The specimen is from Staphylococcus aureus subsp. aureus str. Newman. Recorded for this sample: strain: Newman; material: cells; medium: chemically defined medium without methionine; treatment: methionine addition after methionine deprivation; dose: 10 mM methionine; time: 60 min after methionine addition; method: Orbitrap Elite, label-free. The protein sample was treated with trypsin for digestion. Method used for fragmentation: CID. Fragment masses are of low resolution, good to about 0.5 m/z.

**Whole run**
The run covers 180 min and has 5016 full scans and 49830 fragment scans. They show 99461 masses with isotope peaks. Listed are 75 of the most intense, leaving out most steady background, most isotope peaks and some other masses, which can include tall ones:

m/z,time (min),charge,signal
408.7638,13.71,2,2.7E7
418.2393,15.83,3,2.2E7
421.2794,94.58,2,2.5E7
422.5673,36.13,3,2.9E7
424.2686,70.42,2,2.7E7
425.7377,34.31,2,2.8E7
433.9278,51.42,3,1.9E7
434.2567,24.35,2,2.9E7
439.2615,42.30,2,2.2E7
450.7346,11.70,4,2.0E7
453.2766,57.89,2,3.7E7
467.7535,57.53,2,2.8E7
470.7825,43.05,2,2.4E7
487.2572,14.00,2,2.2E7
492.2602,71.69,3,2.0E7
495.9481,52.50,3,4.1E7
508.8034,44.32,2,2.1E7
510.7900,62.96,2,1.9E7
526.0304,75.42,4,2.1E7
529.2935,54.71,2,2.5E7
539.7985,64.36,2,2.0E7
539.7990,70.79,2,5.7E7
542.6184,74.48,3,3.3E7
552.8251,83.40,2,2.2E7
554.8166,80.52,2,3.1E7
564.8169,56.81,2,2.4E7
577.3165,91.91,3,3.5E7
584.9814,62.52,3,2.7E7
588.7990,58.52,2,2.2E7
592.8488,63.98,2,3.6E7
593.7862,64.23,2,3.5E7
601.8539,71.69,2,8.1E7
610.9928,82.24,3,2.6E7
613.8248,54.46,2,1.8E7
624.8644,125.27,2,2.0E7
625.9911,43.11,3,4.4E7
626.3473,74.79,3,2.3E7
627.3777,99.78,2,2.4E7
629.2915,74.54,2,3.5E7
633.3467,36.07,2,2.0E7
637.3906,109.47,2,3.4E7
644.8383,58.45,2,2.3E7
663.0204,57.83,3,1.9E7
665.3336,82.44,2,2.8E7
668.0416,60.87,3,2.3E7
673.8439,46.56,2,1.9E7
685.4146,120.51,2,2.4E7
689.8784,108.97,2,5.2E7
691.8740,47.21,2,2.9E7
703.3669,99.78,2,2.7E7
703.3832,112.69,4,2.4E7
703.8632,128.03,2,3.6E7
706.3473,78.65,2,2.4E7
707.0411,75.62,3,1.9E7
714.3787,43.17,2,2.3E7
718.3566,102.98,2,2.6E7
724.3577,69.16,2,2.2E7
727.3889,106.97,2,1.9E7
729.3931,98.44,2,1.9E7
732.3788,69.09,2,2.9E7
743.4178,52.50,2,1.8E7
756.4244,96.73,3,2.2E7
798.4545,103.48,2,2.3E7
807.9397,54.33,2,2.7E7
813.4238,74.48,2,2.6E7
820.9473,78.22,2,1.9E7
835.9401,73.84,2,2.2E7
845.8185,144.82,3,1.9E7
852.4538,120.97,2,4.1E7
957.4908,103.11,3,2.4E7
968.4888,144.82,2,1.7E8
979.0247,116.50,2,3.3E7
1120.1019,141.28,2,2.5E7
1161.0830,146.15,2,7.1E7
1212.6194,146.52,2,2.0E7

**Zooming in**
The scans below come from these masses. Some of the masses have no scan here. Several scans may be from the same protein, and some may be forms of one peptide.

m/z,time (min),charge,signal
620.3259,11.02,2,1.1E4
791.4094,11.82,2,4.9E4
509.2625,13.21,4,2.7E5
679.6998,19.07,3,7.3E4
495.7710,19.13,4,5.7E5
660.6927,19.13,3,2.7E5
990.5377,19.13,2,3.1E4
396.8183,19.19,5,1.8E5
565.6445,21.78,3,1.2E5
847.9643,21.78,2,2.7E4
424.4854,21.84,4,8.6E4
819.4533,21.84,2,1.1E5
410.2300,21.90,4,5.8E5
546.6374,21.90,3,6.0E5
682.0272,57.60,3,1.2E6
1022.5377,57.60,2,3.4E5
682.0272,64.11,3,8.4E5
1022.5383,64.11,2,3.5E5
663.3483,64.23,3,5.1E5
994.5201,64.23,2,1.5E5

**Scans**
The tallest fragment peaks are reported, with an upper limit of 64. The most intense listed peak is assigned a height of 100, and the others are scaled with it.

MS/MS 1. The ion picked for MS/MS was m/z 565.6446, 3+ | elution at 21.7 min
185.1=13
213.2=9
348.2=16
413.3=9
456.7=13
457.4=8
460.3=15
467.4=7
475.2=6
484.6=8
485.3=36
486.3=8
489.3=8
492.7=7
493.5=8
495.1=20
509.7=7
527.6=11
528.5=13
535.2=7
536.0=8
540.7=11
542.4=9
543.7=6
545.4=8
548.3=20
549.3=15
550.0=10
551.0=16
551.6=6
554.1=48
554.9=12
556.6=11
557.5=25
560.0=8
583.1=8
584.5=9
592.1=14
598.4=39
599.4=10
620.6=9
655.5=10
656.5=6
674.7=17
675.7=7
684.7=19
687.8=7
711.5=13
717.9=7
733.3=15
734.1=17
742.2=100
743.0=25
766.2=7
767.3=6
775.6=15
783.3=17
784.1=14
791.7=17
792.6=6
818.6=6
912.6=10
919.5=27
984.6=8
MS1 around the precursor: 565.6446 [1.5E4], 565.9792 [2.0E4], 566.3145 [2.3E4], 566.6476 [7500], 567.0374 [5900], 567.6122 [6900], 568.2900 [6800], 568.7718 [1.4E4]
Ions assigned: 742.2 = y13^2+, 598.4 = y5, 485.3 = y4, 684.7 = y12^2+, 791.7 = y14^2+, 674.7 = b12^2+, 348.2 = y3, 592.1 = y11^2+, 711.5 = y6, 456.7 = y8^2+ or y12^3+, 185.1 = a2, 556.6 = y10^2+, 912.6 = y8, 599.4 = y5 isotope, 655.5 = b6, 213.2 = b2, 413.3 = y7^2+, 584.5 = b5, 560.0 = precursor-H2O^3+, 984.6 = b9, 486.3 = y4 isotope, 467.4 = y4-H2O, 717.9 = b13^2+, 492.7 = b9^2+
Shortlist: {"LVDK[Carbamidomethyl]AAQSNLIHSNK": "likely", "LVD[Carbamidomethyl]KAAQSNLIHSNK": "unlikely"}
Localization is not certain.
Protein: Small ribosomal subunit protein bS20 (rpsT, A6QHC8), if the peptide is right

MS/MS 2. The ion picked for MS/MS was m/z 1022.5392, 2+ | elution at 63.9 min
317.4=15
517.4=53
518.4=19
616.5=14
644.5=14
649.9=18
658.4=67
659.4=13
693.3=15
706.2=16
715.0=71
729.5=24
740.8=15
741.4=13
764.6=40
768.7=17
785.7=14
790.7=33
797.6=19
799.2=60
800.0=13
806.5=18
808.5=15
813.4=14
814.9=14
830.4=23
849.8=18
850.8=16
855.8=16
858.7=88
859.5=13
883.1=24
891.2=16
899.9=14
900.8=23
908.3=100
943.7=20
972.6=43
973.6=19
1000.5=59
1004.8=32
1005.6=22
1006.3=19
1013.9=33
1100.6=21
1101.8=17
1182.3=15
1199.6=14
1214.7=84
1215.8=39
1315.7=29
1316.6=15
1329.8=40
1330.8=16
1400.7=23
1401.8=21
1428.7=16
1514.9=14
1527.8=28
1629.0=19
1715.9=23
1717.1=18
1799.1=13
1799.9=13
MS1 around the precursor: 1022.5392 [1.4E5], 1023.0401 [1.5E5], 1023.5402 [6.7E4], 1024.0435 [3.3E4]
Ions assigned: 908.3 = y17^2+, 858.7 = y16^2+ or y8, 1214.7 = y11, 715.0 = b13^2+, 658.4 = b12^2+, 517.4 = y5, 972.6 = y9, 764.6 = b14^2+, 1329.8 = y12, 1215.8 = y11 isotope, 1013.9 = precursor-H2O^2+, 1315.7 = b12, 1527.8 = b14, 729.5 = y7, 1400.7 = y13, 1715.9 = y16, 830.4 = b8, 1401.8 = y13 isotope, 1100.6 = y10, 943.7 = y18^2+, 1629.0 = y15, 518.4 = y5 isotope, 973.6 = y9 isotope, 1717.1 = y16 isotope, 1428.7 = b13, 1330.8 = y12 isotope, 317.4 = y3, 1316.6 = b12 isotope, 1514.9 = y14, 616.5 = y6, 813.4 = b8-NH3, 644.5 = b6, 814.9 = y15^2+, 1799.9 = b17 isotope, 1799.1 = b17
Shortlist: {"[Carbamidomethyl]-TAVSNNADNKNELVSLAVK": "likely"}
Protein: Small ribosomal subunit protein bS20 (rpsT, A6QHC8), if the peptide is right

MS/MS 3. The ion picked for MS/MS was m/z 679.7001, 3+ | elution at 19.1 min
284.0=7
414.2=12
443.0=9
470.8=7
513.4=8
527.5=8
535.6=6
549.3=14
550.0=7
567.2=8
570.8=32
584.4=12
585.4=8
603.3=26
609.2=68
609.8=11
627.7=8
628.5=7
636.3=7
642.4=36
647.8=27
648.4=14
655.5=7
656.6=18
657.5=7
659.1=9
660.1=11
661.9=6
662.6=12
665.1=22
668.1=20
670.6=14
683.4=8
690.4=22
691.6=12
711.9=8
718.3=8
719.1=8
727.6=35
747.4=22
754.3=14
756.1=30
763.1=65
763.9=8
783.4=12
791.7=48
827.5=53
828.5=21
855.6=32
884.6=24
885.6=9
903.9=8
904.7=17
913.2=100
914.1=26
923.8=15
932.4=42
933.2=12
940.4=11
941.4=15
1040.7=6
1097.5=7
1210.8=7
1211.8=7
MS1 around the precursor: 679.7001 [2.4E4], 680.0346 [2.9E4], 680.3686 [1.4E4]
Ions assigned: 913.2 = y16^2+, 609.2 = y16^3+, 763.1 = y14^2+, 827.5 = y7, 932.4 = b17^2+, 642.4 = y17^3+, 727.6 = y13^2+, 855.6 = y15^2+, 570.8 = y15^3+, 603.3 = y5, 690.4 = y6, 828.5 = y7 isotope, 549.3 = b10^2+, 783.4 = b7, 414.2 = y7^2+, 584.4 = b5 or y10^2+, 940.4 = y8, 527.5 = y9^2+, 513.4 = b4, 567.2 = b5-NH3, 1097.5 = b10, 1210.8 = b11, 470.8 = y8^2+, 655.5 = b6, 1211.8 = b11 isotope
Shortlist: {"LVDK[Carbamidomethyl]AAQSNLIHSNKADR": "possible", "[Carbamidomethyl]-LVDKAAQSNLIHSNKADR": "possible"}
Localization is not certain.
Protein: Small ribosomal subunit protein bS20 (rpsT, A6QHC8)

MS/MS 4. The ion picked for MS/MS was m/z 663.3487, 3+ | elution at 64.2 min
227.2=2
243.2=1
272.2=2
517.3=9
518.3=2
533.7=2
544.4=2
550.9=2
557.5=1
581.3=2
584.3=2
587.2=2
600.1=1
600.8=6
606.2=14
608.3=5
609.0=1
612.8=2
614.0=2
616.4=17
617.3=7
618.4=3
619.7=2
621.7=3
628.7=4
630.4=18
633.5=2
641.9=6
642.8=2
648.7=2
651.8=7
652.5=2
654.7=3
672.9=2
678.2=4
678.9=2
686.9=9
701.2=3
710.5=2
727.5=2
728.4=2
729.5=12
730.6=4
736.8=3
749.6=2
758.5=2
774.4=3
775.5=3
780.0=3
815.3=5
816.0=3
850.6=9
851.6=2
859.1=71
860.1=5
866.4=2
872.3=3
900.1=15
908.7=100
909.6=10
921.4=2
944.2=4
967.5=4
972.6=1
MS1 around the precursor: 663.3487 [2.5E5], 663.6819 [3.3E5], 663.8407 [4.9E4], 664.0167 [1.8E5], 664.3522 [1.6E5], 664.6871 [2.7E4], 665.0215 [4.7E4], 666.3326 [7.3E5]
Ions assigned: 908.7 = y17^2+, 859.1 = y16^2+, 630.4 = b12^2+ or a7, 616.4 = y6, 606.2 = y17^3+, 729.5 = y7, 517.3 = y5, 686.9 = b13^2+, 617.3 = y6 isotope, 608.3 = y11^2+, 730.6 = y7 isotope, 944.2 = y18^2+, 780.0 = b15^2+, 587.2 = b6, 518.3 = y5 isotope
Shortlist: {"TAVSNNADN[Deamidated]KNELVSLAVK": "possible", "TAVSNN[Deamidated]ADNKNELVSLAVK": "unlikely", "TAVSN[Deamidated]NADNKNELVSLAVK": "unlikely"}
Localization is not certain.
Protein: Small ribosomal subunit protein bS20 (rpsT, A6QHC8)

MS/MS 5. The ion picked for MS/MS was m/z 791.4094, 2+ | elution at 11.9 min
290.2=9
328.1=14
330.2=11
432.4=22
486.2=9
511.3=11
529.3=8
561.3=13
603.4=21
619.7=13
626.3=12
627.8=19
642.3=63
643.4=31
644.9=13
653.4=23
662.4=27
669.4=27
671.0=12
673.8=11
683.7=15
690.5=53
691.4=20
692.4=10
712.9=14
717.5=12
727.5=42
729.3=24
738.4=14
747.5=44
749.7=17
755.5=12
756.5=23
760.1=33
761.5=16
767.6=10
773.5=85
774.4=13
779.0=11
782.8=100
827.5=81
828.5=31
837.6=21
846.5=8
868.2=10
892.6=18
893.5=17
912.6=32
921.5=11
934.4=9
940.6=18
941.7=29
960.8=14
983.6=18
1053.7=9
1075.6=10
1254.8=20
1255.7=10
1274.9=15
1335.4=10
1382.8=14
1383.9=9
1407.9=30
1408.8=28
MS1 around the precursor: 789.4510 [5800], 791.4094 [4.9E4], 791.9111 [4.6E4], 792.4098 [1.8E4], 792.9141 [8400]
Ions assigned: 782.8 = precursor-H2O^2+, 827.5 = y7, 642.3 = b6, 690.5 = y6, 727.5 = y13^2+, 643.4 = b6 isotope, 828.5 = y7 isotope, 1407.9 = b13, 1408.8 = b13 isotope, 603.4 = y5, 691.4 = y6 isotope, 1254.8 = y11, 940.6 = y8, 892.6 = b8, 738.4 = b7-NH3, 328.1 = b3, 1382.8 = y12, 755.5 = b7, 511.3 = b5-H2O, 1075.6 = b10-H2O, 1255.7 = y11 isotope, 290.2 = y2, 1383.9 = y12 isotope, 1053.7 = y9, 529.3 = b5
Shortlist: {"[Carbamidomethyl]-AAQSNLIHSNKADR": "probable"}
Protein: Small ribosomal subunit protein bS20 (rpsT, A6QHC8)

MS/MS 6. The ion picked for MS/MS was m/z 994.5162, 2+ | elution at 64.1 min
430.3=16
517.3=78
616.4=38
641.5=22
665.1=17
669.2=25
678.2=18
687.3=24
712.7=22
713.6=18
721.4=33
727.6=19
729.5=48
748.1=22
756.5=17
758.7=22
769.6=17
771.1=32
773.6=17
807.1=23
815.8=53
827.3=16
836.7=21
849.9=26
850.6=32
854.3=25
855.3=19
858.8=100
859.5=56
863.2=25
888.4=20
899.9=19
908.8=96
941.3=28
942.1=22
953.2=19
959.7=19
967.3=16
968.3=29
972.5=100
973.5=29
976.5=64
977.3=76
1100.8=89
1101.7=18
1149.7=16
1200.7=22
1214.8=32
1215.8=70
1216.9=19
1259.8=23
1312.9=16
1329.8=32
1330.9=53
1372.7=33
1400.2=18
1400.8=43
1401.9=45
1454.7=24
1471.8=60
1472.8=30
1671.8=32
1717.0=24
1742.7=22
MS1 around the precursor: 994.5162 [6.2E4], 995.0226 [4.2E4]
Ions assigned: 858.8 = y8 or y16^2+, 972.5 = y9, 908.8 = y17^2+, 1100.8 = y10, 517.3 = y5, 1215.8 = y11, 1471.8 = b14, 1330.9 = y12, 815.8 = y15^2+, 729.5 = y7, 1401.9 = y13, 616.4 = y6, 1372.7 = b13, 1671.8 = b16, 1472.8 = b14 isotope, 973.5 = y9 isotope, 1717.0 = y16, 1454.7 = b14-NH3, 1259.8 = b12, 712.7 = y7-NH3, 1742.7 = b17, 641.5 = b7-NH3, 758.7 = y14^2+, 836.7 = b16^2+, 888.4 = b9, 1216.9 = y11 isotope, 1101.7 = y10 isotope, 773.6 = b8, 756.5 = b8-NH3, 1312.9 = y12-H2O, 430.3 = y4
Shortlist: {"TAVSNNADN[Deamidated]KNELVSLAVK": "likely", "TAVSNN[Deamidated]ADNKNELVSLAVK": "unlikely", "TAVSNNADNKN[Deamidated]ELVSLAVK": "unlikely"}
Localization is not certain.
Protein: Small ribosomal subunit protein bS20 (rpsT, A6QHC8)

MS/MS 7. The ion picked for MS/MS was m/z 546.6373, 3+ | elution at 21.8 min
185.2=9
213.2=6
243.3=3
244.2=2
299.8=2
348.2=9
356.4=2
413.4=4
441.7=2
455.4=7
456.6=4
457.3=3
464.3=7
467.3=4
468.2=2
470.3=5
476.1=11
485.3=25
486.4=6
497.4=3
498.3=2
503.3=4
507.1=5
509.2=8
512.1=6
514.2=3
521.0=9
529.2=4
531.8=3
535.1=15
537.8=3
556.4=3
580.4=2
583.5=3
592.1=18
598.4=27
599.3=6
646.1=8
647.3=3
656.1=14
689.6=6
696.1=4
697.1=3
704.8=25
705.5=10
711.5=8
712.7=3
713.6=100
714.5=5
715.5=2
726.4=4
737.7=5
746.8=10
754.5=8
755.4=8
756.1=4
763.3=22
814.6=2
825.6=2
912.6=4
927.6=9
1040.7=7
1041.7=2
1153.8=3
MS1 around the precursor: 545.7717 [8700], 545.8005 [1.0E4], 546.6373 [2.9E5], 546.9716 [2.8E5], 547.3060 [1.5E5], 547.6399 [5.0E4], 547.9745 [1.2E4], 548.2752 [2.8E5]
Ions assigned: 713.6 = y13^2+, 598.4 = y5 or b6, 485.3 = y4, 763.3 = y14^2+, 592.1 = y11^2+, 656.1 = y12^2+, 476.1 = y13^3+, 746.8 = b14^2+, 185.2 = a2, 348.2 = y3, 521.0 = y9^2+ or b10^2+, 927.6 = b9, 646.1 = b12^2+, 711.5 = y6, 464.3 = b9^2+, 486.4 = y4 isotope, 213.2 = b2, 467.3 = y4-H2O, 912.6 = y8, 726.4 = b7, 413.4 = y7^2+, 556.4 = y10^2+, 1153.8 = b11, 825.6 = y7
Shortlist: {"LVDKAAQSNLIHSNK": "confident"}
Protein: Small ribosomal subunit protein bS20 (rpsT, A6QHC8)

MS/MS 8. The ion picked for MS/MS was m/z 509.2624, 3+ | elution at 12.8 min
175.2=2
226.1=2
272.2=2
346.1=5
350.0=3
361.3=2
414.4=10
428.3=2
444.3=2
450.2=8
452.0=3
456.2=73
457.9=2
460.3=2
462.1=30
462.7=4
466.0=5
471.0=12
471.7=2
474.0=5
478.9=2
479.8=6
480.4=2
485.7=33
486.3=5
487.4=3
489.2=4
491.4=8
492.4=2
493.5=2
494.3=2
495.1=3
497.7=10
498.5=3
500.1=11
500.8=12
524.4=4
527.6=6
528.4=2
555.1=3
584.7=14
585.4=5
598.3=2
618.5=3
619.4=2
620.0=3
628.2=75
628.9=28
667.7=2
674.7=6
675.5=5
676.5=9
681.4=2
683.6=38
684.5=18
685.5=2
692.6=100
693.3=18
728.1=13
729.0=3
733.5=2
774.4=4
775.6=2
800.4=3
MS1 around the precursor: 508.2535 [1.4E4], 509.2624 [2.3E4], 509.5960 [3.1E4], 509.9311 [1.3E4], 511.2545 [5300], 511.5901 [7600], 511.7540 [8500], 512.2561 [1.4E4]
Ions assigned: 692.6 = y12^2+, 628.2 = y11^2+, 683.6 = y12-H2O^2+, 485.7 = y13^3+, 462.1 = b9^2+ or y12^3+, 584.7 = y10^2+, 728.1 = y13^2+, 676.5 = b13^2+, 489.2 = y4, 361.3 = y3, 272.2 = y2-H2O, 175.2 = y1
Shortlist: {"AAQSNLIHSN[Deamidated]KADR": "probable", "AAQSN[Deamidated]LIHSNKADR": "unlikely"}
Localization is not certain.
Protein: Small ribosomal subunit protein bS20 (rpsT, A6QHC8)

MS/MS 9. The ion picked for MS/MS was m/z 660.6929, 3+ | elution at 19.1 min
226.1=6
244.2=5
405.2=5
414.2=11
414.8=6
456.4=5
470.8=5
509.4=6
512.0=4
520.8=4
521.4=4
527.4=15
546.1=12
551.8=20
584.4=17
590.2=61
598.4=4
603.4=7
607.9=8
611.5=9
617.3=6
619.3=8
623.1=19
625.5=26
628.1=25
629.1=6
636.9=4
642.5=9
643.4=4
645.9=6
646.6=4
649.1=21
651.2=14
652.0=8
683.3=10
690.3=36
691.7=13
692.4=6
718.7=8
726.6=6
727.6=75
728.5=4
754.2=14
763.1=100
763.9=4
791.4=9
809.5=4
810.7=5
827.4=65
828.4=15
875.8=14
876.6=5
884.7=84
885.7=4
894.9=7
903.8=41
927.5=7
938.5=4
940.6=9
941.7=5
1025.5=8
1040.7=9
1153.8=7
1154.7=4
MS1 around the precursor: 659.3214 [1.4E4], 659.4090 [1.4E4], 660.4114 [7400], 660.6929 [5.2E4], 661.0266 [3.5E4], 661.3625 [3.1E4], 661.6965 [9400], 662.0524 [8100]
Relative to scan 7, this peptide measures about 342.17 Da heavier. The peaks in common include scan 7's b7, b9, b11 and b12^2+. Shifted by that mass, divided by the ion's charge: scan 7's y3 to 690.3 (y6 here), y7^2+ to 584.4 (y10^2+ here), y10^2+ to 727.6 (y13^2+ here), y11^2+ to 763.1 (y14^2+ here), y13^2+ to 884.7 (y16^2+ here).
Ions assigned: 763.1 = y14^2+, 884.7 = y16^2+, 727.6 = y13^2+, 827.4 = y7 or y15^2+, 590.2 = y16^3+, 903.8 = b17^2+, 690.3 = y6, 628.1 = y11^2+, 551.8 = y15^3+, 623.1 = y17^3+, 584.4 = y10^2+, 527.4 = b5 or y9^2+, 414.2 = y7^2+, 940.6 = y8, 1040.7 = b10, 603.4 = y5, 927.5 = b9, 1153.8 = b11, 509.4 = b5-H2O, 645.9 = b12^2+, 726.6 = b7, 456.4 = b4, 810.7 = b15^2+, 470.8 = y8^2+, 941.7 = y8 isotope, 809.5 = y7-H2O, 598.4 = b6, 636.9 = b12-H2O^2+, 520.8 = b10^2+, 1154.7 = b11 isotope
Shortlist: {"LVDKAAQSNLIHSNKADR": "confident"}
Protein: Small ribosomal subunit protein bS20 (rpsT, A6QHC8)

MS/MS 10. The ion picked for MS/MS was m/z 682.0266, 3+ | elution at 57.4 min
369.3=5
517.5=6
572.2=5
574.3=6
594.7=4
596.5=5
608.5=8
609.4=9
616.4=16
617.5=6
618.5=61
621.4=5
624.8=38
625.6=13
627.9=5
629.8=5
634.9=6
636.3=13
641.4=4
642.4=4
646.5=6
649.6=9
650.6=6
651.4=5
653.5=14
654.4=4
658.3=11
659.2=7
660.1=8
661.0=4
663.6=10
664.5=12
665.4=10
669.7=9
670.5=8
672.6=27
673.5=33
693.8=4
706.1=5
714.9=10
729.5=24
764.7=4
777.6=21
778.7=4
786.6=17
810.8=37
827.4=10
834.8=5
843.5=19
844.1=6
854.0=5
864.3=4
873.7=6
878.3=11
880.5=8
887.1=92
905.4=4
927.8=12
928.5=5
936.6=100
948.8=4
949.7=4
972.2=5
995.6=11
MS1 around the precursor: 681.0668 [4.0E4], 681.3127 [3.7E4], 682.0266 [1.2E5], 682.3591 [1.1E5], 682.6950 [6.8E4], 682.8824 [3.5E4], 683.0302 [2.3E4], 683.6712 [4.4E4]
Ions assigned: 936.6 = y17^2+, 887.1 = y16^2+, 624.8 = y17^3+, 729.5 = y7 or y13^2+, 777.6 = y14-H2O^2+, 843.5 = y15^2+, 786.6 = y14^2+, 616.4 = y6, 658.3 = b7 or b12^2+, 714.9 = b13^2+, 517.5 = y5, 617.5 = y6 isotope, 972.2 = y18^2+, 949.7 = b18^2+
Shortlist: {"TAVSNNAD[Carbamidomethyl]NKNELVSLAVK": "unlikely", "TAVSNNADNK[Carbamidomethyl]NELVSLAVK": "unlikely", "TAVSNNADNKNE[Carbamidomethyl]LVSLAVK": "unlikely"}
Localization is not certain.
Protein: Small ribosomal subunit protein bS20 (rpsT, A6QHC8), if the peptide is right

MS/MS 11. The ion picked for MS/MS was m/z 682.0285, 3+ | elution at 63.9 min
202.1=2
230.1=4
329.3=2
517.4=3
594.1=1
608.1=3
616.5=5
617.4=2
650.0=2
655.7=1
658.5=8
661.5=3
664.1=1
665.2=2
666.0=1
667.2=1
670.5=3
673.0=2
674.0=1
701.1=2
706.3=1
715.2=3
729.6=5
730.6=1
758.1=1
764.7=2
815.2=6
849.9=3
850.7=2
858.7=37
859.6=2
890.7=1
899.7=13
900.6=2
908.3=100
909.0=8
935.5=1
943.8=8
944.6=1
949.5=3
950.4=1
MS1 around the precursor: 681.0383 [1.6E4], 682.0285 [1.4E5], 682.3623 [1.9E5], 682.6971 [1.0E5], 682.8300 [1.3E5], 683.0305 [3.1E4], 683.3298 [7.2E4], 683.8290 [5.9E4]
Ions assigned: 908.3 = y17^2+, 858.7 = y16^2+ or y8, 899.7 = y17-NH3^2+ or b17^2+, 658.5 = b12^2+, 943.8 = y18^2+, 815.2 = y15^2+, 616.5 = y6, 729.6 = y7, 230.1 = b2, 715.2 = b13^2+, 517.4 = y5, 949.5 = b18^2+, 608.1 = y11^2+, 329.3 = b3, 617.4 = y6 isotope, 730.6 = y7 isotope
Shortlist: {"[Carbamidomethyl]-TAVSNNADNKNELVSLAVK": "probable"}
Protein: Small ribosomal subunit protein bS20 (rpsT, A6QHC8)

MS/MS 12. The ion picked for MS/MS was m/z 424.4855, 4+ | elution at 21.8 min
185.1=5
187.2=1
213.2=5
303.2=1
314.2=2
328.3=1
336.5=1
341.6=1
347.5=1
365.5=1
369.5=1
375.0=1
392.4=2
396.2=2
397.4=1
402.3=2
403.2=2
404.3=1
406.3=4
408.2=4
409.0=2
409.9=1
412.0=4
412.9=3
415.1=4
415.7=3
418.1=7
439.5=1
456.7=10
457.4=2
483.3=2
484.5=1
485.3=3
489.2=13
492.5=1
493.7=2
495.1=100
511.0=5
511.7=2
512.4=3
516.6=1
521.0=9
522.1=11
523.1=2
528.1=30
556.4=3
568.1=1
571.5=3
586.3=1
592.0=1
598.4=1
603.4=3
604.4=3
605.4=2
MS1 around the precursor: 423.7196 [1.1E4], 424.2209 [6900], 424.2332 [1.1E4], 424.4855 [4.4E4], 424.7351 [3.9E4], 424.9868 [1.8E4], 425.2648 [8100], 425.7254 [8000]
Ions assigned: 456.7 = y8^2+, 521.0 = y9^2+, 392.4 = b7^2+
Shortlist: {"[Carbamidomethyl]-LVDKAAQSNLIHSNK": "unlikely", "LVDK[Carbamidomethyl]AAQSNLIHSNK": "unlikely", "LVD[Carbamidomethyl]KAAQSNLIHSNK": "unlikely"}
Localization is not certain.
Protein: Small ribosomal subunit protein bS20 (rpsT, A6QHC8), if the peptide is right

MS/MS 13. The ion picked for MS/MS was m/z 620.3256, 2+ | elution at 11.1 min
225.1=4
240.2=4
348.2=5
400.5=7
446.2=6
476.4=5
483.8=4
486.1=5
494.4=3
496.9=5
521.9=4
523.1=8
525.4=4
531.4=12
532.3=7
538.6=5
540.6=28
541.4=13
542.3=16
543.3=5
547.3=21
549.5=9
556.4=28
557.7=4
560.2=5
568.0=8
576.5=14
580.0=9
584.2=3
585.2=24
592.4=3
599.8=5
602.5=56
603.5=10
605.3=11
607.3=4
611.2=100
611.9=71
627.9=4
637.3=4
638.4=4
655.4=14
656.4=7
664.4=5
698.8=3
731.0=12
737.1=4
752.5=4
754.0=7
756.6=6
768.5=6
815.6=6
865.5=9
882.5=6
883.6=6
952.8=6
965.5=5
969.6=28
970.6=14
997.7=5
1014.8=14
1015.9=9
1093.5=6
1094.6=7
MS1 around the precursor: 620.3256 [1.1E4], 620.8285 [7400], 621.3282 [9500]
Ions assigned: 611.2 = precursor-H2O^2+, 540.6 = y9-H2O^2+, 969.6 = y8, 585.2 = b6 or y10^2+, 547.3 = b10^2+, 542.3 = y4, 655.4 = y5, 970.6 = y8 isotope, 865.5 = y7-NH3, 549.5 = y9^2+, 656.4 = y5 isotope, 882.5 = y7, 768.5 = y6, 1093.5 = b10, 543.3 = y4 isotope, 348.2 = y3, 638.4 = y5-NH3, 525.4 = y4-NH3, 637.3 = y5-H2O
Shortlist: {"AAQSNLIH[Carbamidomethyl]SNK": "probable"}
Protein: Small ribosomal subunit protein bS20 (rpsT, A6QHC8)

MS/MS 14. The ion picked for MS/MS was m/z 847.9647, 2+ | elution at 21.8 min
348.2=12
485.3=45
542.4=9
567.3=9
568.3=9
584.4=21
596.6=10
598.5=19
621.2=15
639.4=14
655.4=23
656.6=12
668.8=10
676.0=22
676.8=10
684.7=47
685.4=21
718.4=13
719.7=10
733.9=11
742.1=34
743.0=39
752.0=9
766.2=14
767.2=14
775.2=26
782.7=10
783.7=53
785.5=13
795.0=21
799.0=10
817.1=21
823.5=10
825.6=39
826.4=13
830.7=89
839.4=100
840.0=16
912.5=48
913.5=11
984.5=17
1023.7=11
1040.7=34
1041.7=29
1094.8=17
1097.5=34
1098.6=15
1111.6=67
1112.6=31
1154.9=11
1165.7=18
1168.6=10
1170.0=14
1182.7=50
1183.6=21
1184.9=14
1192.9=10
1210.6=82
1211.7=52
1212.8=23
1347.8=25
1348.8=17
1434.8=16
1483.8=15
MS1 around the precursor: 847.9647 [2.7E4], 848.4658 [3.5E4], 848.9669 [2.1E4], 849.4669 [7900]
Ions assigned: 839.4 = precursor-H2O^2+, 1210.6 = b11, 1111.6 = y10, 783.7 = b7, 1211.7 = b11 isotope, 1182.7 = y11, 912.5 = y8, 684.7 = y12^2+, 485.3 = y4, 825.6 = y7, 1097.5 = b10, 742.1 = y13^2+, 1040.7 = y9, 1112.6 = y10 isotope, 1041.7 = y9 isotope, 1347.8 = b12, 655.4 = b6, 1183.6 = y11 isotope, 584.4 = b5, 598.5 = y5, 1165.7 = y11-NH3, 984.5 = b9, 1348.8 = b12 isotope, 1434.8 = b13, 1098.6 = b10 isotope, 348.2 = y3, 913.5 = y8 isotope, 567.3 = b5-NH3
Shortlist: {"LVDK[Carbamidomethyl]AAQSNLIHSNK": "possible", "[Carbamidomethyl]-LVDKAAQSNLIHSNK": "unlikely", "LVD[Carbamidomethyl]KAAQSNLIHSNK": "unlikely"}
Localization is not certain.
Protein: Small ribosomal subunit protein bS20 (rpsT, A6QHC8), if the peptide is right

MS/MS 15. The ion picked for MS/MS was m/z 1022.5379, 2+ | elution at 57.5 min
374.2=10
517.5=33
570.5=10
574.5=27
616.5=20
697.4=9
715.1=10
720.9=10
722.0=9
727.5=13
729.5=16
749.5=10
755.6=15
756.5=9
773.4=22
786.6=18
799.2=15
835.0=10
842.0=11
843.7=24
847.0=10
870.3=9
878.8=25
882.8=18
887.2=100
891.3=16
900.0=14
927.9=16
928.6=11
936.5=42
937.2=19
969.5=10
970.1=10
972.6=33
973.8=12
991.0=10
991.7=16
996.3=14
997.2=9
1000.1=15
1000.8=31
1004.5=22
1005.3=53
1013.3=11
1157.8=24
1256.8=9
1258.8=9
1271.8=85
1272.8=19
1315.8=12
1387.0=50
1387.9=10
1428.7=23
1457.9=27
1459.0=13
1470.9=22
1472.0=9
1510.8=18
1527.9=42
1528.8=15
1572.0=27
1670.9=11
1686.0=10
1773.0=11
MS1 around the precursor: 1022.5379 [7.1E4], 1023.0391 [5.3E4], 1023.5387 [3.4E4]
The same neutral mass as scan 11, in a different charge state, but 6 min earlier. A modification may sit on another residue here, which would move the fragments between the two sites. Recurring here: that scan's b13^2+, y5 and y6.
Ions assigned: 887.2 = y16^2+, 1271.8 = y11, 1387.0 = y12, 1527.9 = b14, 936.5 = y17^2+, 972.6 = y9, 517.5 = y5, 1457.9 = y13, 1572.0 = y14, 1157.8 = y10, 843.7 = y15^2+, 1428.7 = b13, 773.4 = b8, 616.5 = y6, 1272.8 = y11 isotope, 1510.8 = b14-NH3, 786.6 = y14^2+, 729.5 = y7 or y13^2+, 1528.8 = b14 isotope, 900.0 = b17^2+, 1459.0 = y13 isotope, 1315.8 = b12, 973.8 = y9 isotope, 1773.0 = y16, 715.1 = b13^2+, 1387.9 = y12 isotope, 1686.0 = y15
Shortlist: {"TAVSNNADNK[Carbamidomethyl]NELVSLAVK": "probable"}
Protein: Small ribosomal subunit protein bS20 (rpsT, A6QHC8)

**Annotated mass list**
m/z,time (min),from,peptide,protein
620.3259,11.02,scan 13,AAQSNLIH[Carbamidomethyl]SNK,rpsT
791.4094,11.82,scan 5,[Carbamidomethyl]-AAQSNLIHSNKADR,rpsT
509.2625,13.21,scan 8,AAQSNLIHSN[Deamidated]KADR (site uncertain),rpsT
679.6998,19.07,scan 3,LVDK[Carbamidomethyl]AAQSNLIHSNKADR (site uncertain),rpsT
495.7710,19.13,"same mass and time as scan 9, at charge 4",LVDKAAQSNLIHSNKADR,rpsT
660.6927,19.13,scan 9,LVDKAAQSNLIHSNKADR,rpsT
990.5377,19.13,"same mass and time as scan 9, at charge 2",LVDKAAQSNLIHSNKADR,rpsT
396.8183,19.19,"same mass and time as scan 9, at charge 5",LVDKAAQSNLIHSNKADR,rpsT
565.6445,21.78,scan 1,LVDK[Carbamidomethyl]AAQSNLIHSNK (uncertain),"rpsT, if the peptide is right"
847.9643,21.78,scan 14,LVDK[Carbamidomethyl]AAQSNLIHSNK (only a guess),"rpsT, if the peptide is right"
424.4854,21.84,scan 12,[Carbamidomethyl]-LVDKAAQSNLIHSNK (only a guess),"rpsT, if the peptide is right"
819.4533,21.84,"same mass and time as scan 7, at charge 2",LVDKAAQSNLIHSNK,rpsT
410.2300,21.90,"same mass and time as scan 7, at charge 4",LVDKAAQSNLIHSNK,rpsT
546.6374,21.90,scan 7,LVDKAAQSNLIHSNK,rpsT
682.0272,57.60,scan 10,TAVSNNAD[Carbamidomethyl]NKNELVSLAVK (only a guess),"rpsT, if the peptide is right"
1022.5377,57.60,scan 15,TAVSNNADNK[Carbamidomethyl]NELVSLAVK,rpsT
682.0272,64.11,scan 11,[Carbamidomethyl]-TAVSNNADNKNELVSLAVK,rpsT
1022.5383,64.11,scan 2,[Carbamidomethyl]-TAVSNNADNKNELVSLAVK (uncertain),"rpsT, if the peptide is right"
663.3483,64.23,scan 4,TAVSNNADN[Deamidated]KNELVSLAVK (site uncertain),rpsT
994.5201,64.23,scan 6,TAVSNNADN[Deamidated]KNELVSLAVK (site uncertain),rpsT

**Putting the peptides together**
- Scans 3, 4, 5, 6, 7, 8, 9, 11, 13 and 15: 5 peptides of Small ribosomal subunit protein bS20 (rpsT, A6QHC8). These scans cover residues 37-73 of its 83 residues. Scans 1, 2, 10, 12 and 14 may belong here too.